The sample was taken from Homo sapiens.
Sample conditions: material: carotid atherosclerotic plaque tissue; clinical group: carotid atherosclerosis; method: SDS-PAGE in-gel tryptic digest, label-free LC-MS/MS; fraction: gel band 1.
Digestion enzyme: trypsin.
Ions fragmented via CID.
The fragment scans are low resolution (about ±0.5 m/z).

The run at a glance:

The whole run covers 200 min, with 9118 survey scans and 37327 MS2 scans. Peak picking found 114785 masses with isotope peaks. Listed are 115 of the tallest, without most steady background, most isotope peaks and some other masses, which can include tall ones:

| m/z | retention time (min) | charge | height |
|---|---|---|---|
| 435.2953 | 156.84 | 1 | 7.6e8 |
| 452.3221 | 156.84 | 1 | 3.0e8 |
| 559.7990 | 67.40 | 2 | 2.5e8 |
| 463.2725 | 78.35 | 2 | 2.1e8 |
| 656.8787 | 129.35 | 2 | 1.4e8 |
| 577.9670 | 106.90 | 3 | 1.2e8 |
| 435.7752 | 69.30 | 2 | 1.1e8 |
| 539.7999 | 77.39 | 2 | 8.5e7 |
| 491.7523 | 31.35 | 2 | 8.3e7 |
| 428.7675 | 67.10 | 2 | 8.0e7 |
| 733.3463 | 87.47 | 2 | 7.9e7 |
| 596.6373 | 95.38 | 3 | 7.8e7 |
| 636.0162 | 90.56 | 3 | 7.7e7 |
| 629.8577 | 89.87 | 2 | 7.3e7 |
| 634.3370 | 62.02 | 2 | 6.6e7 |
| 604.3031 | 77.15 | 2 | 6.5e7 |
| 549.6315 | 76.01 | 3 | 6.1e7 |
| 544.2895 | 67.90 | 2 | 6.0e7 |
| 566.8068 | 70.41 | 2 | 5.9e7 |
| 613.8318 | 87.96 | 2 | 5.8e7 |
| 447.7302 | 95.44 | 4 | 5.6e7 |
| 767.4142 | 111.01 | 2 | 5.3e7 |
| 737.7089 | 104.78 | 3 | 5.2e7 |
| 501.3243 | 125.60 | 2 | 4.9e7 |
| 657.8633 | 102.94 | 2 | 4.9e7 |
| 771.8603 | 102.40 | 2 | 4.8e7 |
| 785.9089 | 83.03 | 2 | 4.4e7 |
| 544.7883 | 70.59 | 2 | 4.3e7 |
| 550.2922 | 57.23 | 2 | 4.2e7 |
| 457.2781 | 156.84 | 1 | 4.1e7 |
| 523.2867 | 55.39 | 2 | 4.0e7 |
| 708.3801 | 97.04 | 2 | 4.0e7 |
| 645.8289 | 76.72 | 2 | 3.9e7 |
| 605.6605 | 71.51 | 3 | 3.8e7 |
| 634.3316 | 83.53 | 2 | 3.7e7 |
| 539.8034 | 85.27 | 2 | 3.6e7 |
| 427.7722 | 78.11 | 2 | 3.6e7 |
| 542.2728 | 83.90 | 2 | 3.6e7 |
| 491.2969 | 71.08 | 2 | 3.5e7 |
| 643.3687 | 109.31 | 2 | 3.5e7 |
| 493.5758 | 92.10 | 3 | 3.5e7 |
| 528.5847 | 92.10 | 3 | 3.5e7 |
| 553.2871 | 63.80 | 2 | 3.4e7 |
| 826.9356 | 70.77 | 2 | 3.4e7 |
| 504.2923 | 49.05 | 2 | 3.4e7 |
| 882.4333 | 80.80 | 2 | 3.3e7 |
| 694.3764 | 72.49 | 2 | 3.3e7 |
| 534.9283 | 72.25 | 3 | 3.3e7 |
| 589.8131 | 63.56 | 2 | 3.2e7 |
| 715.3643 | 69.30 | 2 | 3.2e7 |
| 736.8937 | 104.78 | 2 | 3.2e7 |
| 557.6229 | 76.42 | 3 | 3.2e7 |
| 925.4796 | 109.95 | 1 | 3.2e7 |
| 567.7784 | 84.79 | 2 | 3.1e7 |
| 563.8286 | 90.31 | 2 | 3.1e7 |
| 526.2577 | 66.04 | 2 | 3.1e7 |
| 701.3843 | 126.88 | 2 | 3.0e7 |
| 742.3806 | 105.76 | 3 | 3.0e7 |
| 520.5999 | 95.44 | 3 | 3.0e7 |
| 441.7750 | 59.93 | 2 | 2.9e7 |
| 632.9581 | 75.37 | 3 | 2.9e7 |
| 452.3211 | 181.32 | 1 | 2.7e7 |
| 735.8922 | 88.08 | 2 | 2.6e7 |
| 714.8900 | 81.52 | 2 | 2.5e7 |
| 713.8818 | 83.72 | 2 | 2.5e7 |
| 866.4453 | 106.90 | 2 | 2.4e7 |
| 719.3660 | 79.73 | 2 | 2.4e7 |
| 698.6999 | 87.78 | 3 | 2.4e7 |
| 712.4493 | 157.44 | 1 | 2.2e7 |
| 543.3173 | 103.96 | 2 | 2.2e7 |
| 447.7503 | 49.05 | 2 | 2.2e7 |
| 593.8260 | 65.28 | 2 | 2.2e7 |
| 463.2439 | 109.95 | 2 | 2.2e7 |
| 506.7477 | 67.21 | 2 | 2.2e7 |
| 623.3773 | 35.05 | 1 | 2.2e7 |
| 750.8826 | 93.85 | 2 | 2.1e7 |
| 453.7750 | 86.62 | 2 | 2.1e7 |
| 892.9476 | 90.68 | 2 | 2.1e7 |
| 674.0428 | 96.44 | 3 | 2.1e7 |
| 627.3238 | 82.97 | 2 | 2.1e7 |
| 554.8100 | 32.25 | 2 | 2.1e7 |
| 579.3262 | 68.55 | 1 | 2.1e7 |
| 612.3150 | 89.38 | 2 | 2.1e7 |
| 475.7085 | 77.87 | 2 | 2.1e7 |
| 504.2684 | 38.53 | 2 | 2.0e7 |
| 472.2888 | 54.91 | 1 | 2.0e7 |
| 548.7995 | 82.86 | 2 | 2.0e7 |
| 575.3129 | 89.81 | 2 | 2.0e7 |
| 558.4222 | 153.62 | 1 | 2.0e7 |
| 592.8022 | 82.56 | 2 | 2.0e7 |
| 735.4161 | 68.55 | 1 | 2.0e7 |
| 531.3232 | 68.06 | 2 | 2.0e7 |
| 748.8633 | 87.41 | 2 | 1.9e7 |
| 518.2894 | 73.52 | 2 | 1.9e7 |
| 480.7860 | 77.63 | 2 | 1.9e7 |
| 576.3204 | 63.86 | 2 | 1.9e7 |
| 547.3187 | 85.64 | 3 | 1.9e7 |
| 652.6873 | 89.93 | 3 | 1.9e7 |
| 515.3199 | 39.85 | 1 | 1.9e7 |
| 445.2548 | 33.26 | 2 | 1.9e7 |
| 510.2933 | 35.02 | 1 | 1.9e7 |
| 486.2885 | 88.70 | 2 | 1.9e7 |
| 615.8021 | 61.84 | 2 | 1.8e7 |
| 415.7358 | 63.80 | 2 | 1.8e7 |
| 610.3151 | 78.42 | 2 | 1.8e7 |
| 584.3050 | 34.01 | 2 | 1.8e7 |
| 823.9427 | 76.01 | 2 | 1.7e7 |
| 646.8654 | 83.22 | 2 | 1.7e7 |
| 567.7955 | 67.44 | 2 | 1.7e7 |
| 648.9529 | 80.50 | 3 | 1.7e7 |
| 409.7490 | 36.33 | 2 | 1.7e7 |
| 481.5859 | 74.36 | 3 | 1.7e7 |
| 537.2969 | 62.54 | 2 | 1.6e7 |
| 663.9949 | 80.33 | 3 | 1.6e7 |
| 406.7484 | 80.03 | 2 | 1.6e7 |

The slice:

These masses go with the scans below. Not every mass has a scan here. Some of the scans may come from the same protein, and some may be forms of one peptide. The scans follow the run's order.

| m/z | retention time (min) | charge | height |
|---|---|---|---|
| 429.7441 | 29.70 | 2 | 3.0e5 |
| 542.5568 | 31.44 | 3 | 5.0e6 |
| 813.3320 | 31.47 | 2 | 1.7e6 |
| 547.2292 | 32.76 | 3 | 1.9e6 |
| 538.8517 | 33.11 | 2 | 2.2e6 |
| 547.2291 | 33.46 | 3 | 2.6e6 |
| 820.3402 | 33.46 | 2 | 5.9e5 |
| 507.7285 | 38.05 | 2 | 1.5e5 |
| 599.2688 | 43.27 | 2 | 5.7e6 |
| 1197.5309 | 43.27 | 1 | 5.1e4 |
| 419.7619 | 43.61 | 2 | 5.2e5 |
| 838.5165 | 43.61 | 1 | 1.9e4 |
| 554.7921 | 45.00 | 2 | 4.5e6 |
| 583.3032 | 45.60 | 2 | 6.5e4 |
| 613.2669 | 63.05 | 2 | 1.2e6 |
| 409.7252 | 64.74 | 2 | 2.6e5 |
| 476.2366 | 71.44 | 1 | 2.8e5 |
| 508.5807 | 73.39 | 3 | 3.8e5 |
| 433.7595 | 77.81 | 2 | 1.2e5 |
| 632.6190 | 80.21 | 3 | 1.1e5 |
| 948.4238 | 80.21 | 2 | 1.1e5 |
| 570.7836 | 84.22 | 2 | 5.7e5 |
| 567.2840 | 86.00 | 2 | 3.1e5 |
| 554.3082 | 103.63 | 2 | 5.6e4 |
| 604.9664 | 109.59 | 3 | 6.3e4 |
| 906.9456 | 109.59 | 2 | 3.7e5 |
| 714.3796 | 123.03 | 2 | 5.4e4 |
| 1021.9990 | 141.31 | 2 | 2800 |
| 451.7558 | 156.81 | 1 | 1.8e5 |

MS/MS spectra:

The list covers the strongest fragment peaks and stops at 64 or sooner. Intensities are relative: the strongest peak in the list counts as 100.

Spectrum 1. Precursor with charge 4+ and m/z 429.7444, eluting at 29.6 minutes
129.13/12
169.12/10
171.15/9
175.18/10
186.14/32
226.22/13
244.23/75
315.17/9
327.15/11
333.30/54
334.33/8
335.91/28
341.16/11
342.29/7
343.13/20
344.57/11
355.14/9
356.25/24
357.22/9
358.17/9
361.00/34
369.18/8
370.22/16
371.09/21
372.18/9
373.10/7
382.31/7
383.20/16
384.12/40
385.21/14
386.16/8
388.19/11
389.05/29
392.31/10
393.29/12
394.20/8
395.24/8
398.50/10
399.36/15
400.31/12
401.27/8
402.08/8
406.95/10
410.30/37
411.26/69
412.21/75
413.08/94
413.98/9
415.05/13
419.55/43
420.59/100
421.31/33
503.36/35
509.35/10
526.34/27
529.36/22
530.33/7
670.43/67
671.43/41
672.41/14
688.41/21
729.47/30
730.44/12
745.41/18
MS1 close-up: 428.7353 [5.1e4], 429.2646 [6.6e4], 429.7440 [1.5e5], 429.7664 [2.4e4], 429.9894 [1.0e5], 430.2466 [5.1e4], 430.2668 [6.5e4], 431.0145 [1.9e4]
Candidate: LLNIQ(deam)QQLTC(cam)SLRK
Probability: 10%
Competing matches: LLNIQQ(deam)QLTC(cam)SLRK [10%]; LLN(deam)IQQQLTC(cam)SLRK [10%]
Too few site-determining ions to place the modification firmly.
From: Cytospin-B (SPECC1, Q5M775), if the peptide is right
Marked peaks (top candidate):
y1-H2O: 129.13
b3: 341.16
b7-H2O++: 411.26
b7++: 420.59
y4: 503.36
y11++: 688.41
y12++: 745.41

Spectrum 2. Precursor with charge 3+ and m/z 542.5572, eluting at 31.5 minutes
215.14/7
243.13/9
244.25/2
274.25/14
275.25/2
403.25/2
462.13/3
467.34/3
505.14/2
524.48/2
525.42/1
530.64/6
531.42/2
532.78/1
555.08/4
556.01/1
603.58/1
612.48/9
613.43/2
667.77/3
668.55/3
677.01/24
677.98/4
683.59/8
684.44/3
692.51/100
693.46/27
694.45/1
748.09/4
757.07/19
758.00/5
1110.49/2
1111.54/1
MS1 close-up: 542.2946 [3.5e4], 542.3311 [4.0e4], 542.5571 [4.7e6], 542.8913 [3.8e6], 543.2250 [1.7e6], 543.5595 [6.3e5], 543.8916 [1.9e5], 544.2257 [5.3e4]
Candidate: IEC(cam)DDKGDGSC(cam)DVR
Probability: 99%
From: Filamin-A (FLNA, P21333) (or a close relative)
Marked peaks:
a2: 215.14
b2: 243.13
y2: 274.25
b3: 403.25
y12+++: 462.13
b8++: 467.34
y10++: 555.08
y11++: 612.48
b12-H2O++: 667.77
b12++: 677.01
y12-H2O++: 683.59
y12++: 692.51
y13-H2O++: 748.09
y13++: 757.07

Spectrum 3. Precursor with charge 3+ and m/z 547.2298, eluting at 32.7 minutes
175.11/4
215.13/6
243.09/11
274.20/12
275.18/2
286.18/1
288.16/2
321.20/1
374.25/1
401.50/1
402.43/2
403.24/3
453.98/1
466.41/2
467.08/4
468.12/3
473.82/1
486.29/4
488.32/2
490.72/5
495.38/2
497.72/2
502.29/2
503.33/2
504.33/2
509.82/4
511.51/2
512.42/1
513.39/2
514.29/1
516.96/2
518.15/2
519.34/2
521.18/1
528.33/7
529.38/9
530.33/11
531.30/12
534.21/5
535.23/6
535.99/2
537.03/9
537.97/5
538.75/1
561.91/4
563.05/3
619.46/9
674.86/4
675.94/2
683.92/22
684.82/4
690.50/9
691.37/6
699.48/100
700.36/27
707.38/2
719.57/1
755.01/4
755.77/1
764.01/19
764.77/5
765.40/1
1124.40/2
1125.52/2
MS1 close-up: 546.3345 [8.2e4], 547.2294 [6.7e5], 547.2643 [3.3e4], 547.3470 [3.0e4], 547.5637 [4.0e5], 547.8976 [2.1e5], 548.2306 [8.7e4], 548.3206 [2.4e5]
Candidate: no peptide assigned

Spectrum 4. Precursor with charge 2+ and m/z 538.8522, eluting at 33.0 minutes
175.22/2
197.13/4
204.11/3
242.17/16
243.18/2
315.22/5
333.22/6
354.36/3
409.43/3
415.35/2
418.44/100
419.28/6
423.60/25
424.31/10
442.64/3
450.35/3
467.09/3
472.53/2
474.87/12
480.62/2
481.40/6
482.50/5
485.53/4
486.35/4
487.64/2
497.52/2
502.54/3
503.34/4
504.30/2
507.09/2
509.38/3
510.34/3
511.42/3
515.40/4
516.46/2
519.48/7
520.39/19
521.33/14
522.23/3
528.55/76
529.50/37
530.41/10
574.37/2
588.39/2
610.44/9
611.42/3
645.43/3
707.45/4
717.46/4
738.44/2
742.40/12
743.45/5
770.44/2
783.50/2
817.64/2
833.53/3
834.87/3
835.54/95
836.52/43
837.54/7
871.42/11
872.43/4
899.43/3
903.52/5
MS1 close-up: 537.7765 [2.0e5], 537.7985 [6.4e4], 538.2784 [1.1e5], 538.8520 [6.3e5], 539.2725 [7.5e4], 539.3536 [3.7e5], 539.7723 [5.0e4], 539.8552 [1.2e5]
Candidate: LKPGAPLRPK
Probability: 75%
From: Filamin-A (FLNA, P21333), if the peptide is right
Marked peaks:
b2: 242.17
y8++: 418.44
b5-NH3: 450.35
y5: 610.44
y5 isotope: 611.42
y7: 738.44
b8: 833.53
y8: 835.54
y8 isotope: 836.52

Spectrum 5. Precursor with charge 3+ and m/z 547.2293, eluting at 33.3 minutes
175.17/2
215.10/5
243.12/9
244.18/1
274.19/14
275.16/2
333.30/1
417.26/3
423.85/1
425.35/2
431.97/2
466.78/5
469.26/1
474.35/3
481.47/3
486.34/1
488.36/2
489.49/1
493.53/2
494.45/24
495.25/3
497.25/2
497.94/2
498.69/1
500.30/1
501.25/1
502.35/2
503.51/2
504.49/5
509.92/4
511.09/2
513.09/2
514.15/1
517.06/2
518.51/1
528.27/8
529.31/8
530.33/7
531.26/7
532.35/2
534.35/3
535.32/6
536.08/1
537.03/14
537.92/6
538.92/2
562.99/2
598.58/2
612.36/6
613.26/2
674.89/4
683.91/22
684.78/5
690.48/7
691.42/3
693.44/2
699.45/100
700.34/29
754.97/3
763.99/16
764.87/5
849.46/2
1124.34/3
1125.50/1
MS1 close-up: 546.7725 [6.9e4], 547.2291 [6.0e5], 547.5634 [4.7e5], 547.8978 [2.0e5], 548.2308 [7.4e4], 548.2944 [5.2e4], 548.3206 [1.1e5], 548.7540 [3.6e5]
Against scan 2, this peptide measures about 14.02 Da heavier. The peaks in common include scan 2's b2, y2 and y11++. Shifted by that mass, divided by the ion's charge: that scan's b3 to 417.26, b8++ to 474.35, b12++ to 683.91, y12++ to 699.45, y13++ to 763.99.
Candidate: IEC(pam)DDKGDGSC(cam)DVR
Probability: 90%
From: Filamin-A (FLNA, P21333) (or a close relative)
Marked peaks:
y1: 175.17
a2: 215.10
b2: 243.12
y2: 274.19
b3: 417.26
b8++: 474.35
y9-H2O++: 488.36
y4-H2O: 531.26
b10-H2O++: 537.03
y11++: 612.36
b12-H2O++: 674.89
b12++: 683.91
y12++: 699.45
y13-H2O++: 754.97
y13++: 763.99

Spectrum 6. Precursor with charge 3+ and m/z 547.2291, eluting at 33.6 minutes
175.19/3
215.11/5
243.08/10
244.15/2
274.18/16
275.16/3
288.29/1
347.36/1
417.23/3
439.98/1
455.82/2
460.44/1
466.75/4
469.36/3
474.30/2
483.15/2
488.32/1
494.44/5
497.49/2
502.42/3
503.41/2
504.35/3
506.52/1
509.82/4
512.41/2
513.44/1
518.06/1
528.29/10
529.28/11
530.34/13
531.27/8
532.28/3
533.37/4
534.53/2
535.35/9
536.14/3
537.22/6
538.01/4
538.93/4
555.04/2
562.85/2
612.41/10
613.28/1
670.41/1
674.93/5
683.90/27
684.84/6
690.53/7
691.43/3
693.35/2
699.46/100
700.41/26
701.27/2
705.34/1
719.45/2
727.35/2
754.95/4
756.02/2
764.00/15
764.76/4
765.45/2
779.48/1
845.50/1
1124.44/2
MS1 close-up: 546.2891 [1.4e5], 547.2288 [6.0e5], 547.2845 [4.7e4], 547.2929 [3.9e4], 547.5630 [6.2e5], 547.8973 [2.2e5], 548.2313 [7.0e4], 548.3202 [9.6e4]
Same precursor as scan 5 and at about the same time. Recurring here: scan 5's b3, b8++, b12++, y1, y2, y11++, y12++ and y13++.
Candidate: IEC(pam)DDKGDGSC(cam)DVR
Probability: 90%
From: Filamin-A (FLNA, P21333) (or a close relative)
Marked peaks:
y1: 175.19
a2: 215.11
b2: 243.08
y2: 274.18
b3: 417.23
y12+++: 466.75
b8++: 474.30
y9++: 497.49
b10-H2O++: 537.22
y11++: 612.41
b12-H2O++: 674.93
b12++: 683.90
y6: 693.35
y12++: 699.46
y13-H2O++: 754.95
y13++: 764.00

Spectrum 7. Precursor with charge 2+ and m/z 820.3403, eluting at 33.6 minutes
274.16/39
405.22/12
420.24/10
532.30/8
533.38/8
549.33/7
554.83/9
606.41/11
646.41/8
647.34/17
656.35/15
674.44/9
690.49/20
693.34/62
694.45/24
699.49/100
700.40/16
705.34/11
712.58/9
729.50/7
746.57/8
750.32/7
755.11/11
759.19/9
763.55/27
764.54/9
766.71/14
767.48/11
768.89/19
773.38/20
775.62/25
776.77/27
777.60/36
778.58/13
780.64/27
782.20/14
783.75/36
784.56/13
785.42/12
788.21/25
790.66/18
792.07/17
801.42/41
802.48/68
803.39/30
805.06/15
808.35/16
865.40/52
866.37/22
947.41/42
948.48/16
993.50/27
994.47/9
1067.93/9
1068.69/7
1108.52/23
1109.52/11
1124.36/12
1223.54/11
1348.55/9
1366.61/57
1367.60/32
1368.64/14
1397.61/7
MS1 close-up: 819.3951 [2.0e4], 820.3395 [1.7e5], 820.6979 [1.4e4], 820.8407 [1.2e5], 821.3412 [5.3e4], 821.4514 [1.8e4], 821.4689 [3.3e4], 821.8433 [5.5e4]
Against scan 2, the neutral mass is about 14.02 Da heavier. Shared peaks include that scan's y2 and y10++. Shifted by that mass, divided by the ion's charge: that scan's y12++ to 699.49.
Candidate: IEC(cam)D(me)DKGDGSC(cam)DVR
Probability: 85%
From: Filamin-A (FLNA, P21333) (or a close relative)
Marked peaks:
y2: 274.16
y4: 549.33
y10++: 554.83
b5: 647.34
y12-H2O++: 690.49
y6: 693.34
y6 isotope: 694.45
y12++: 699.49
y7: 808.35
y8: 865.40
y8 isotope: 866.37
b8: 947.41
b8 isotope: 948.48
y9: 993.50
y9 isotope: 994.47
y10: 1108.52
y10 isotope: 1109.52
a11: 1223.54
b12-H2O: 1348.55
b12: 1366.61
b12 isotope: 1367.60
y12: 1397.61

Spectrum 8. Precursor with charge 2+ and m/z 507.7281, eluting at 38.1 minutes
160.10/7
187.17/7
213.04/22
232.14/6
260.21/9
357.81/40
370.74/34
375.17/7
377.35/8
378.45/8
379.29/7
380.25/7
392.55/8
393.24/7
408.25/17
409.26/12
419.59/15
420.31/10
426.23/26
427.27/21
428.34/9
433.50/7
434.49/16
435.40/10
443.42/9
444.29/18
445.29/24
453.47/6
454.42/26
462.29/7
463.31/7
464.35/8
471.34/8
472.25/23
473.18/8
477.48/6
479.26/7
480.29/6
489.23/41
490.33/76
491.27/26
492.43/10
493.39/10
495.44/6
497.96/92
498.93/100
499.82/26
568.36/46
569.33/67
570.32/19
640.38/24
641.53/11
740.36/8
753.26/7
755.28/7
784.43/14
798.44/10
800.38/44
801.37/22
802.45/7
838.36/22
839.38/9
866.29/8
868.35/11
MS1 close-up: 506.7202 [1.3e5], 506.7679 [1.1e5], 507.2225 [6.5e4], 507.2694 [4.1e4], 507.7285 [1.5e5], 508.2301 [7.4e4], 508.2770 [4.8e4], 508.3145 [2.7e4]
Candidate: (fo)-WC(cam)NEHLK
Probability: 90%
From: Filamin-A (FLNA, P21333) (or a close relative)
Marked peaks:
a1: 187.17
y2: 260.21
b2: 375.17
y3-NH3: 380.25
b3-H2O: 471.34
b3-NH3: 472.25
b3-NH3 isotope: 473.18
b3: 489.23
parent-H2O++: 498.93
y5: 640.38
y5 isotope: 641.53
b5: 755.28
y6: 800.38
y6 isotope: 801.37
b6: 868.35

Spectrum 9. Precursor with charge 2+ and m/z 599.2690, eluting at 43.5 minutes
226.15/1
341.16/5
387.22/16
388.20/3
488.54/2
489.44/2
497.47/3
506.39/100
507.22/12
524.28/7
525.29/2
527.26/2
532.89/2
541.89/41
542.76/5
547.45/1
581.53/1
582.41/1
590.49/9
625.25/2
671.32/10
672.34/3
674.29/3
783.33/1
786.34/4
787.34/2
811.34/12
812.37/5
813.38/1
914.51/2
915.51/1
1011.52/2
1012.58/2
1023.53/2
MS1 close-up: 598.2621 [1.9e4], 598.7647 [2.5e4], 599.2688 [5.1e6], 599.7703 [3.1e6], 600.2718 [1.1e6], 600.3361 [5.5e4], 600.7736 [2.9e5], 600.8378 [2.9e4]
Candidate: DAPQDFHPDR
Probability: 99%
From: Filamin-A (FLNA, P21333)
Marked peaks:
y3: 387.22
y3 isotope: 388.20
y8-H2O++: 497.47
y8++: 506.39
y4: 524.28
y4 isotope: 525.29
b5: 527.26
y9-H2O++: 532.89
y9++: 541.89
parent-H2O++: 590.49
y5: 671.32
y5 isotope: 672.34
b6: 674.29
y6: 786.34
y6 isotope: 787.34
b7: 811.34
b7 isotope: 812.37
y8: 1011.52
y8 isotope: 1012.58
b9: 1023.53

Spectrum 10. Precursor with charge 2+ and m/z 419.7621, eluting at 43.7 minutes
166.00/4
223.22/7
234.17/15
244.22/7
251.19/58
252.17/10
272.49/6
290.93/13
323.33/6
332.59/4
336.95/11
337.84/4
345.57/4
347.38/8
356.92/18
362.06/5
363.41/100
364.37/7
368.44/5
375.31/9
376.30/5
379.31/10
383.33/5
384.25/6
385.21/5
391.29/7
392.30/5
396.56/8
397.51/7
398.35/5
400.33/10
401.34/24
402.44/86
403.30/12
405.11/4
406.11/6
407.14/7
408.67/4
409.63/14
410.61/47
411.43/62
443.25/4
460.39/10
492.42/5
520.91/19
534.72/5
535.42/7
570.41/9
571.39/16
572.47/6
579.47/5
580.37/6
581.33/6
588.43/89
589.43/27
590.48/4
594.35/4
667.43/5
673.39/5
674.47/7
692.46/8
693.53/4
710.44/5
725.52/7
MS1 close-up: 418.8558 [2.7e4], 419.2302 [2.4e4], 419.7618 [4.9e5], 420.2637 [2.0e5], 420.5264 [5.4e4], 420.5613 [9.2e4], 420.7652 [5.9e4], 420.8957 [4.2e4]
Candidate: LHQLSLK
Probability: 98%
From: EMILIN-1 (EMILIN1, Q9Y6C2) (or a close relative)
Marked peaks:
a2: 223.22
b2-NH3: 234.17
b2: 251.19
y3: 347.38
y6++: 363.41
b3: 379.31
parent-H2O++: 410.61
y4: 460.39
b4: 492.42
y5-H2O: 570.41
y5-NH3: 571.39
y5-NH3 isotope: 572.47
b5: 579.47
y5: 588.43
y5 isotope: 589.43
b6-H2O: 674.47
b6: 692.46
b6 isotope: 693.53
y6: 725.52

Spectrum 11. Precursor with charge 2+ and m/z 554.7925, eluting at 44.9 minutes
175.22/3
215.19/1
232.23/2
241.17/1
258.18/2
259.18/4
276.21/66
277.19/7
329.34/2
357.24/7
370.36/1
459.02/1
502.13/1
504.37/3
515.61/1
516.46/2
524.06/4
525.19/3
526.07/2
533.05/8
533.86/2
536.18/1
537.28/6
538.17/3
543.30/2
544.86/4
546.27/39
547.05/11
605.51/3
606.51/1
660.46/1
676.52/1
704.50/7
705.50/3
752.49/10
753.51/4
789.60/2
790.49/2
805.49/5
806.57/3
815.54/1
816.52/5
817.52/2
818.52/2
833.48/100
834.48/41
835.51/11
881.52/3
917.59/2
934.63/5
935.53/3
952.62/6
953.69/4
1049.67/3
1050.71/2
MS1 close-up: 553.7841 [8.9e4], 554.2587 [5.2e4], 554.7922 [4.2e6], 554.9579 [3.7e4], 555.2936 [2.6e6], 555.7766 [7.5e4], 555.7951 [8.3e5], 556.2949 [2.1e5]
Candidate: RAEFTVETR
Probability: 99%
From: Filamin-A (FLNA, P21333)
Marked peaks:
y1: 175.22
y2-NH3: 259.18
y2: 276.21
b3: 357.24
parent-H2O++: 546.27
b6: 704.50
b6 isotope: 705.50
y6: 752.49
y6 isotope: 753.51
a7: 805.49
b7-H2O: 815.54
b7-NH3: 816.52
b7-NH3 isotope: 817.52
b7: 833.48
b7 isotope: 834.48
y7: 881.52
y8: 952.62

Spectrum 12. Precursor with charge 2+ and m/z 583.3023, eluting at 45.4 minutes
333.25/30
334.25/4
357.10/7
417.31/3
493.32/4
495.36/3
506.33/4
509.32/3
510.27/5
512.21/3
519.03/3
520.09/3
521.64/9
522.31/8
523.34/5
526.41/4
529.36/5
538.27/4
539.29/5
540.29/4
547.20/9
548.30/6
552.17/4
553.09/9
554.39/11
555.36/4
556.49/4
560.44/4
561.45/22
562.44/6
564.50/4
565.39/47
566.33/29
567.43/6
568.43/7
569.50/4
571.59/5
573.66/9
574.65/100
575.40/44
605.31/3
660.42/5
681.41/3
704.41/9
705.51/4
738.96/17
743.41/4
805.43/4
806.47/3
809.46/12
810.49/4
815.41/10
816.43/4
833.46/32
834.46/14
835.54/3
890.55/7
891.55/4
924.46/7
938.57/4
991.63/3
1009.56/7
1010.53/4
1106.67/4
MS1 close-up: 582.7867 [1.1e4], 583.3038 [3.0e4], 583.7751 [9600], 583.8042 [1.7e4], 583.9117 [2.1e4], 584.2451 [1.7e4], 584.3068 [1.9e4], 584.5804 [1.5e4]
Candidate: none found

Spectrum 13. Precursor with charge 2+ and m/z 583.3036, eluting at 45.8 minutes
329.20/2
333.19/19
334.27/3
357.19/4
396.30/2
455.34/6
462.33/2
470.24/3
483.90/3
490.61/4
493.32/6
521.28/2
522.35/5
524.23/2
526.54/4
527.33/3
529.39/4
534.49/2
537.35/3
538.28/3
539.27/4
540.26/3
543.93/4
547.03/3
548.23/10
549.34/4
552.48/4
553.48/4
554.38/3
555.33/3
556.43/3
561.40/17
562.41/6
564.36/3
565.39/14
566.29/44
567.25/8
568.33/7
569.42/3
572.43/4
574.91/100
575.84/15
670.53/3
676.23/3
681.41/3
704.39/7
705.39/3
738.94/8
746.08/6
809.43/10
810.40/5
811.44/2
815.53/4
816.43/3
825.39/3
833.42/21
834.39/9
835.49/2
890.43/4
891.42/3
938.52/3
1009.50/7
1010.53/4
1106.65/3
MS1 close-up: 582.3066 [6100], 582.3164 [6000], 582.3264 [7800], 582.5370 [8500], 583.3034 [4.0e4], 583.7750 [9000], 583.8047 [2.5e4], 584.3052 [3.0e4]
Candidate: not identified

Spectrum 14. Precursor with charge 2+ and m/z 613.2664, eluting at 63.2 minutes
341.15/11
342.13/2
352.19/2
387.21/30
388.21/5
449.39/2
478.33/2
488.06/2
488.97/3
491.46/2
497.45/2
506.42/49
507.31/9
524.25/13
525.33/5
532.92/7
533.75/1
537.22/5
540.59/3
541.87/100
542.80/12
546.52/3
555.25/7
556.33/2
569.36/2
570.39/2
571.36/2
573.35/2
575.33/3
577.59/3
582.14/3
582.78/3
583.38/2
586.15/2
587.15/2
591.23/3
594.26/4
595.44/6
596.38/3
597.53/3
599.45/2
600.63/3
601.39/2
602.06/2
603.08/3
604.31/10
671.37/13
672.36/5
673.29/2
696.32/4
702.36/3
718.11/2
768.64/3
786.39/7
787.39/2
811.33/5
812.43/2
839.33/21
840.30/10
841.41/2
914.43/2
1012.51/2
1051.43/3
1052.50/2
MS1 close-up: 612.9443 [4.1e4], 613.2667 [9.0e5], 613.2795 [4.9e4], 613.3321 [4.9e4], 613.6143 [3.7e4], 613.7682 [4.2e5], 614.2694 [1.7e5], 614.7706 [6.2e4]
Compared with scan 9, this peptide measures about 27.99 Da heavier. Recurring here: that scan's y3, y4, y5, y6, y8++ and y9++. Shifted by that mass: scan 9's b5 to 555.25, b6 to 702.36, b7 to 839.33, b9 to 1051.43.
Candidate: (fo)-DAPQDFHPDR
Probability: 85%
From: Filamin-A (FLNA, P21333)
Marked peaks:
y3: 387.21
y3 isotope: 388.21
y8++: 506.42
y4: 524.25
y4 isotope: 525.33
b5-H2O: 537.22
y9++: 541.87
b5: 555.25
b5 isotope: 556.33
parent-H2O++: 604.31
y5: 671.37
y5 isotope: 672.36
b6: 702.36
y6: 786.39
y6 isotope: 787.39
a7: 811.33
b7: 839.33
b7 isotope: 840.30
y7: 914.43
b9: 1051.43
b9 isotope: 1052.50

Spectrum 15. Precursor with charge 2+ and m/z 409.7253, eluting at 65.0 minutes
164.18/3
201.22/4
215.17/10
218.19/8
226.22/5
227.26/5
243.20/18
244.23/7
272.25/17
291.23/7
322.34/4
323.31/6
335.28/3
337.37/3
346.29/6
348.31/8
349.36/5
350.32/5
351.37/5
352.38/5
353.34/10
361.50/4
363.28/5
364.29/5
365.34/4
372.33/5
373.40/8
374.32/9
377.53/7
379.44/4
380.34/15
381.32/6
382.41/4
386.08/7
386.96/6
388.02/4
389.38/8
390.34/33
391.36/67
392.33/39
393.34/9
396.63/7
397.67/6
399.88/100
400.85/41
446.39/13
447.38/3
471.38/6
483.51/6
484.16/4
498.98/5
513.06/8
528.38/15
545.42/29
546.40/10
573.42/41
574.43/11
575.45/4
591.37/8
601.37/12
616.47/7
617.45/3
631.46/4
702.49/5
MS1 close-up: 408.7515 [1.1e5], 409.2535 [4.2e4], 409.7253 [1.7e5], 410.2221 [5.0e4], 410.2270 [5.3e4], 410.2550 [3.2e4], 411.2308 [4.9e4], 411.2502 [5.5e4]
Candidate: (fo)-VYGPGVAK
Probability: 40%
From: Filamin-A (FLNA, P21333), if the peptide is right
Marked peaks:
y2-NH3: 201.22
y2: 218.19
b2: 291.23
b3: 348.31
y4: 374.32
y5: 471.38
y6: 528.38
b6: 601.37

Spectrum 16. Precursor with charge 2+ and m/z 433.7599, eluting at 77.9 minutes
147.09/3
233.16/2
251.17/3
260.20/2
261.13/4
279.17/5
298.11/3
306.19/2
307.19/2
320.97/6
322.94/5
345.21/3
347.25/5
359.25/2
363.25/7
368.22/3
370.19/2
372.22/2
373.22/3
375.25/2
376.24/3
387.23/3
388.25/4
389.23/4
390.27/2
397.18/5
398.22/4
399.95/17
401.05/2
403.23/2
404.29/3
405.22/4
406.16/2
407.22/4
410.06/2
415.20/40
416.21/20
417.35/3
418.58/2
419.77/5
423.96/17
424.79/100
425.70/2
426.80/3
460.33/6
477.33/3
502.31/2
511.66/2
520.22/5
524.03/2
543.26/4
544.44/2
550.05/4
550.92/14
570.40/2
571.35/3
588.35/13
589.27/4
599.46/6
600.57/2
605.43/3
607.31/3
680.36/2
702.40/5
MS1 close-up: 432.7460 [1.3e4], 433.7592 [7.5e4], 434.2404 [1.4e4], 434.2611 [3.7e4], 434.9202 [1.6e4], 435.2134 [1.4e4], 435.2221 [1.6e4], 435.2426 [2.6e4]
Against scan 10, this peptide measures about 28.00 Da heavier. Shared peaks include that scan's y3, y4 and y5. Moved by the same mass: scan 10's b2 to 279.17, b3 to 407.22, b4 to 520.22, b5 to 607.31.
Candidate: (fo)-LHQLSLK
Probability: 85%
From: EMILIN-1 (EMILIN1, Q9Y6C2) (or a close relative)
Marked peaks:
y1: 147.09
a2: 251.17
y2: 260.20
b2-H2O: 261.13
b2: 279.17
y3: 347.25
b3: 407.22
parent-H2O++: 424.79
y4: 460.33
b4-H2O: 502.31
b4: 520.22
y5-H2O: 570.40
y5-NH3: 571.35
y5: 588.35
b5: 607.31
b6-H2O: 702.40

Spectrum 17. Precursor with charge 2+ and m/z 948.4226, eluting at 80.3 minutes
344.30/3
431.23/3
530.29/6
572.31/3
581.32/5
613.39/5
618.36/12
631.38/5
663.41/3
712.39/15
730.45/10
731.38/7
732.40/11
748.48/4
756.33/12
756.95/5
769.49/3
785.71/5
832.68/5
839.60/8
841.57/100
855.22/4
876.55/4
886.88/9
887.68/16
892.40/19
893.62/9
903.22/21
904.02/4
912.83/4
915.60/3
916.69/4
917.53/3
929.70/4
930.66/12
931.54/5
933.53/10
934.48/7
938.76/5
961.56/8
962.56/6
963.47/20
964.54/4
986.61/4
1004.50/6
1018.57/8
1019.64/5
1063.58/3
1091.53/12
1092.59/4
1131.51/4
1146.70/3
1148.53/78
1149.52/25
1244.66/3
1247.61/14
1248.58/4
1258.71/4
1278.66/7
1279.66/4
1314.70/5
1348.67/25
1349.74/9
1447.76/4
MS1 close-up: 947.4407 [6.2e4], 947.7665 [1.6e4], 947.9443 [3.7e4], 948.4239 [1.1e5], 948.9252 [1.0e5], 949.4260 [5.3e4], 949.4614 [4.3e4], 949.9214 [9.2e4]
Candidate: SPYTVTVGQAC(cam)NPS(fo)AC(cam)R
Probability: 85%
From: Filamin-A (FLNA, P21333)
Marked peaks:
b4-H2O: 431.23
b5-H2O: 530.29
y5: 618.36
b6-H2O: 631.38
b7-H2O: 730.45
y6: 732.40
b7: 748.48
y7: 892.40
b9-H2O: 915.60
b9: 933.53
b9 isotope: 934.48
y8: 963.47
y8 isotope: 964.54
b10-H2O: 986.61
b10: 1004.50
y9: 1091.53
y9 isotope: 1092.59
y10-NH3: 1131.51
b11-H2O: 1146.70
y10: 1148.53
y10 isotope: 1149.52
y11: 1247.61
y11 isotope: 1248.58
b12: 1278.66
b12 isotope: 1279.66
y12: 1348.67
y12 isotope: 1349.74
y13: 1447.76

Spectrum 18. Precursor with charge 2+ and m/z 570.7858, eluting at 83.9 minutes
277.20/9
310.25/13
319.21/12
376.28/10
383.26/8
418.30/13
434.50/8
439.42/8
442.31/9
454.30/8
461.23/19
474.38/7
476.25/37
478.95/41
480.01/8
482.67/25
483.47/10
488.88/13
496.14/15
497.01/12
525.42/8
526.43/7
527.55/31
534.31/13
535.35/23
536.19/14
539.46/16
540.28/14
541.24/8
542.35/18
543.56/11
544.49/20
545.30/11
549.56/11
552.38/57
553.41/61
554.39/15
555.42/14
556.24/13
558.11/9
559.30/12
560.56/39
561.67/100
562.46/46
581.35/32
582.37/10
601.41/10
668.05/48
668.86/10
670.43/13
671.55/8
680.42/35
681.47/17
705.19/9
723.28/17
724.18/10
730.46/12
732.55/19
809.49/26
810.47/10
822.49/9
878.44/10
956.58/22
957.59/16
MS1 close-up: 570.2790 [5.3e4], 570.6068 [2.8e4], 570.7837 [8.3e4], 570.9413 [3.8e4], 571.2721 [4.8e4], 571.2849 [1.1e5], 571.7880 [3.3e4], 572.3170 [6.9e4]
Candidate: SPFEVYVD(cam)K
Probability: 70%
From: Filamin-A (FLNA, P21333), if the peptide is right
Marked peaks:
y2: 319.21
y3: 418.30
b4: 461.23
y7++: 478.95
y8++: 527.55
b5-H2O: 542.35
parent-H2O++: 561.67
y4: 581.35
y4 isotope: 582.37
y5: 680.42
y5 isotope: 681.47
y6: 809.49
y6 isotope: 810.47
b7: 822.49
y7: 956.58
y7 isotope: 957.59

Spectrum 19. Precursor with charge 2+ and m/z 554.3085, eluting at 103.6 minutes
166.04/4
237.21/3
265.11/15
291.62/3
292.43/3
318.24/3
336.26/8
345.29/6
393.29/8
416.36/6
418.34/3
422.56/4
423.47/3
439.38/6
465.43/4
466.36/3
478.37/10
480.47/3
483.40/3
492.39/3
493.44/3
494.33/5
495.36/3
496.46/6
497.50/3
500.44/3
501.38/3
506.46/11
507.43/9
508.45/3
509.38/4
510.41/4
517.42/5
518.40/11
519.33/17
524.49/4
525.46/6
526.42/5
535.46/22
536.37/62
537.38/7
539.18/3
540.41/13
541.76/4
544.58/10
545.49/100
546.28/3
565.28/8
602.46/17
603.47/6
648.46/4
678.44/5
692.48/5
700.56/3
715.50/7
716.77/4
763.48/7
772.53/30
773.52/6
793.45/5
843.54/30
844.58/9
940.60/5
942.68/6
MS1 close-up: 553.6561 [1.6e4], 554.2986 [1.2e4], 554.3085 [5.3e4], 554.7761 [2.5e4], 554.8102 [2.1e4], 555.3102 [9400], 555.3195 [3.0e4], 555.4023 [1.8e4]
Candidate: (fo)-HVAGLWAGLR
Probability: 85%
From: EMILIN-1 (EMILIN1, Q9Y6C2)
Marked peaks:
a2: 237.21
b2: 265.11
b3-H2O: 318.24
b3: 336.26
y3: 345.29
b4: 393.29
y4: 416.36
a5: 478.37
b5: 506.46
parent-H2O++: 545.49
y5: 602.46
y5 isotope: 603.47
b6: 692.48
y6: 715.50
b7: 763.48
y7: 772.53
y7 isotope: 773.52
y8: 843.54
y8 isotope: 844.58
y9: 942.68

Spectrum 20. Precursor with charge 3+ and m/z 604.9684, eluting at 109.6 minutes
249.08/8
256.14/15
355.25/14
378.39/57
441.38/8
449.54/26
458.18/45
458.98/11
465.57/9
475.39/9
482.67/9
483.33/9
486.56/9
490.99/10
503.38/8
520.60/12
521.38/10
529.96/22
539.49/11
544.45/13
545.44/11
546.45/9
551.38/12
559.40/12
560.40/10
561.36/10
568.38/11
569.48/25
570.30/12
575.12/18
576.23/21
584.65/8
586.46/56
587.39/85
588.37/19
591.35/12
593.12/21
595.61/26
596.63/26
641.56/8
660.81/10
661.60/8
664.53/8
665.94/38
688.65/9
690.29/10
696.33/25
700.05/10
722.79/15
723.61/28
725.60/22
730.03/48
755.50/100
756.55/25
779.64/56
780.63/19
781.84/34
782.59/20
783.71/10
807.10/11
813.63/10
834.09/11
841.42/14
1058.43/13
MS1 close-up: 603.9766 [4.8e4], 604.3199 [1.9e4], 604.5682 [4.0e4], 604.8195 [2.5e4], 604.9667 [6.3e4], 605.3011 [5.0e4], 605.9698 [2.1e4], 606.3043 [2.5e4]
Candidate: (fo)-VQVQDNEGC(cam)PVEALVK
Probability: 80%
From: Filamin-A (FLNA, P21333), if the peptide is right
Marked peaks:
b2: 256.14
b3: 355.25
y7++: 378.39
y8++: 458.18
b4: 483.33
b9++: 529.96
y10++: 551.38
y5: 559.40
y12++: 665.94
y13++: 730.03
y7: 755.50
y7 isotope: 756.55
y14++: 779.64
b15++: 834.09
b7: 841.42
b9: 1058.43

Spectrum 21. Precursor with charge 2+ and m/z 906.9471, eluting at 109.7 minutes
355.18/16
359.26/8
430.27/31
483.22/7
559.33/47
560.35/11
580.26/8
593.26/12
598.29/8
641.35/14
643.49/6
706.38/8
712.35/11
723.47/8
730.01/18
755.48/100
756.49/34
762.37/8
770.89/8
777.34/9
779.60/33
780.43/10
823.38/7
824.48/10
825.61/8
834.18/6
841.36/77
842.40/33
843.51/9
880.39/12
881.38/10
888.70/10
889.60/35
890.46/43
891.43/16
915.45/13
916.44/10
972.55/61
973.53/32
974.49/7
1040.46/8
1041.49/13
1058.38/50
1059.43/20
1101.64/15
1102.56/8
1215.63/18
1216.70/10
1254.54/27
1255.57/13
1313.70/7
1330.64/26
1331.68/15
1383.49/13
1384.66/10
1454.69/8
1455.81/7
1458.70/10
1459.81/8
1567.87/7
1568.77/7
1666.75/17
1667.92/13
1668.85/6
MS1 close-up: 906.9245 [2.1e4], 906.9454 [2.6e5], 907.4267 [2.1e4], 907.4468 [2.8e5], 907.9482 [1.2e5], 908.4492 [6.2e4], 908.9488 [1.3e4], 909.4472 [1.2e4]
Candidate: (fo)-VQVQDNEGC(cam)PVEALVK
Probability: 90%
From: Filamin-A (FLNA, P21333)
Marked peaks:
b3: 355.18
y3: 359.26
y4: 430.27
b4: 483.22
y5: 559.33
y5 isotope: 560.35
b5-H2O: 580.26
b5: 598.29
y6-NH3: 641.35
b6: 712.35
y13++: 730.01
y7: 755.48
y7 isotope: 756.49
y14++: 779.60
b7-H2O: 823.38
b7-NH3: 824.48
b7: 841.36
b7 isotope: 842.40
b8-H2O: 880.39
y8: 915.45
y9: 972.55
y9 isotope: 973.53
b9-H2O: 1040.46
b9: 1058.38
b9 isotope: 1059.43
y10: 1101.64
y10 isotope: 1102.56
y11: 1215.63
y11 isotope: 1216.70
b11: 1254.54
b11 isotope: 1255.57
y12-NH3: 1313.70
y12: 1330.64
y12 isotope: 1331.68
b12: 1383.49
b12 isotope: 1384.66
b13: 1454.69
b13 isotope: 1455.81
y13: 1458.70
y13 isotope: 1459.81
b14: 1567.87
b14 isotope: 1568.77
b15: 1666.75
b15 isotope: 1667.92

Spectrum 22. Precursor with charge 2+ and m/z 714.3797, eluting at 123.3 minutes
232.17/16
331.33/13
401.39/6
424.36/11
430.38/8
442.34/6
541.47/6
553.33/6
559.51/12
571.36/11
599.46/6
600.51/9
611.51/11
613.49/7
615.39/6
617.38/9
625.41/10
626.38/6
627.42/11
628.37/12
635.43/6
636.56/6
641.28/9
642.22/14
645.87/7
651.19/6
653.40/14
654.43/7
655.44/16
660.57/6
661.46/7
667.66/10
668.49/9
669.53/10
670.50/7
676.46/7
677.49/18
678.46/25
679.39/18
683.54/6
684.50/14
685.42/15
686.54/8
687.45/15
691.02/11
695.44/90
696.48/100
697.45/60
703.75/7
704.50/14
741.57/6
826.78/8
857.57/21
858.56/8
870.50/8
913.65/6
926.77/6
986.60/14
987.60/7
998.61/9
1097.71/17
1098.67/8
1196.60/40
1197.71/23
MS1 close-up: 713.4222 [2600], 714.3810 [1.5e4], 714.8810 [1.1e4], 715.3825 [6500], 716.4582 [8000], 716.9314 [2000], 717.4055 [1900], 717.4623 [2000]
Candidate: (fo)-QATLEGLQEVVGR
Probability: 90%
From: EMILIN-1 (EMILIN1, Q9Y6C2)
Marked peaks:
y2: 232.17
y3: 331.33
b4-H2O: 424.36
y4: 430.38
b4: 442.34
b5-H2O: 553.33
y5: 559.51
b5: 571.36
b6: 628.37
y12++: 636.56
y6-H2O: 669.53
y6: 687.45
b7: 741.57
y8: 857.57
y8 isotope: 858.56
y9: 986.60
y9 isotope: 987.60
b9: 998.61
b10: 1097.71
b10 isotope: 1098.67
b11: 1196.60
b11 isotope: 1197.71

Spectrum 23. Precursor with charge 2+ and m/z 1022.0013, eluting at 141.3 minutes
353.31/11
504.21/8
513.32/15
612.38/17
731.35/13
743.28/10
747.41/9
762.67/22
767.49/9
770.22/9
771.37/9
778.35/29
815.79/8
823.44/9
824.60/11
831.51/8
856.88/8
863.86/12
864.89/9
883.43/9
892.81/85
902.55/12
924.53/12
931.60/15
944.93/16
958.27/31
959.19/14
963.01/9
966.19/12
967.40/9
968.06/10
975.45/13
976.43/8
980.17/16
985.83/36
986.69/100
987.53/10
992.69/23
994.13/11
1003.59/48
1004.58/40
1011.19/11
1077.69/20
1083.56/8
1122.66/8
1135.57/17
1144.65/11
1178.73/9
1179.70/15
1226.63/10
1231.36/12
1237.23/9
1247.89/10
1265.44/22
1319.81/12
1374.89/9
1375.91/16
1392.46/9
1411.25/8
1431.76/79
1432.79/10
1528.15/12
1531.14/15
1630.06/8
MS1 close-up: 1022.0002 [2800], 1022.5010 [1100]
Candidate: (fo)-C(cam)APGVVGPAEADIDFDIIR
Probability: 40%
From: Filamin-A (FLNA, P21333), if the peptide is right
Marked peaks:
b5: 513.32
b6: 612.38
y6: 778.35
y15++: 815.79
y17++: 892.81
y9: 1077.69
y12: 1374.89
y13: 1431.76
y13 isotope: 1432.79
y15: 1630.06

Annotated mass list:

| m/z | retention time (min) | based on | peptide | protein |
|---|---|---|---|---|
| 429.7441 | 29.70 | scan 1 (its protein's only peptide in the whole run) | LLNIQ(deam)QQLTC(cam)SLRK (only a guess) | SPECC1, if the peptide is right (rests on one peptide) |
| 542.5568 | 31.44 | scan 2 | IEC(cam)DDKGDGSC(cam)DVR | FLNA (or a close relative) |
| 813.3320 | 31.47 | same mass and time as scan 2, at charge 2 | IEC(cam)DDKGDGSC(cam)DVR | FLNA (or a close relative) |
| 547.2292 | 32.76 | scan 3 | no label | - |
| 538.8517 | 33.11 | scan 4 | LKPGAPLRPK (uncertain) | FLNA, if the peptide is right |
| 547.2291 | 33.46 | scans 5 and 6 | IEC(pam)DDKGDGSC(cam)DVR | FLNA (or a close relative) |
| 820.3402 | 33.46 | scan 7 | IEC(cam)D(me)DKGDGSC(cam)DVR | FLNA (or a close relative) |
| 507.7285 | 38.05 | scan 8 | (fo)-WC(cam)NEHLK | FLNA (or a close relative) |
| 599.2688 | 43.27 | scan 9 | DAPQDFHPDR | FLNA |
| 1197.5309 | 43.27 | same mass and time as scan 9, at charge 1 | DAPQDFHPDR | FLNA |
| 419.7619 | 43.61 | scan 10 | LHQLSLK | EMILIN1 (or a close relative) |
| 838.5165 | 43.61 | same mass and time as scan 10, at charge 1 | LHQLSLK | EMILIN1 (or a close relative) |
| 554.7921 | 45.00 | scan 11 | RAEFTVETR | FLNA |
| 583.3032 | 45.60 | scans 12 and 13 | no label | - |
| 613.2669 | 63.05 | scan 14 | (fo)-DAPQDFHPDR | FLNA |
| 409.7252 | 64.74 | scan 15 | (fo)-VYGPGVAK (only a guess) | FLNA, if the peptide is right |
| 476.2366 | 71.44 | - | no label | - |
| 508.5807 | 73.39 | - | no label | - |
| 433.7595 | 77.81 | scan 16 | (fo)-LHQLSLK | EMILIN1 (or a close relative) |
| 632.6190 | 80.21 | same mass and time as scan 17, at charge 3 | SPYTVTVGQAC(cam)NPS(fo)AC(cam)R | FLNA |
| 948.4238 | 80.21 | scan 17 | SPYTVTVGQAC(cam)NPS(fo)AC(cam)R | FLNA |
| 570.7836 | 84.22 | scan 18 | SPFEVYVD(cam)K (uncertain) | FLNA, if the peptide is right |
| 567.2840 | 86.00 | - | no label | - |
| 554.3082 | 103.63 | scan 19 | (fo)-HVAGLWAGLR | EMILIN1 |
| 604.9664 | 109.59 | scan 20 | (fo)-VQVQDNEGC(cam)PVEALVK (uncertain) | FLNA, if the peptide is right |
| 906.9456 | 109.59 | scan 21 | (fo)-VQVQDNEGC(cam)PVEALVK | FLNA |
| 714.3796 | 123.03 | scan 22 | (fo)-QATLEGLQEVVGR | EMILIN1 |
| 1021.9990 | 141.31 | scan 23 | (fo)-C(cam)APGVVGPAEADIDFDIIR (only a guess) | FLNA, if the peptide is right |
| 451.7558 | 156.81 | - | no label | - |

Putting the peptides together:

- Scans 2, 5, 6, 7, 8, 9, 11, 14, 17 and 21: 6 peptides of Filamin-A (FLNA, P21333). These scans cover residues 52-58, 301-309, 468-484, 621-634, 665-674 and 709-724 of its 2647 residues. 2 of the peptides could also come from a close relative. Scans 4, 15, 18, 20 and 23 may belong here too.
- Scans 10, 16, 19 and 22: 3 peptides of EMILIN-1 (EMILIN1, Q9Y6C2). These scans cover residues 529-541, 754-763 and 804-810 of its 1016 residues. 1 of the peptides could also come from a close relative.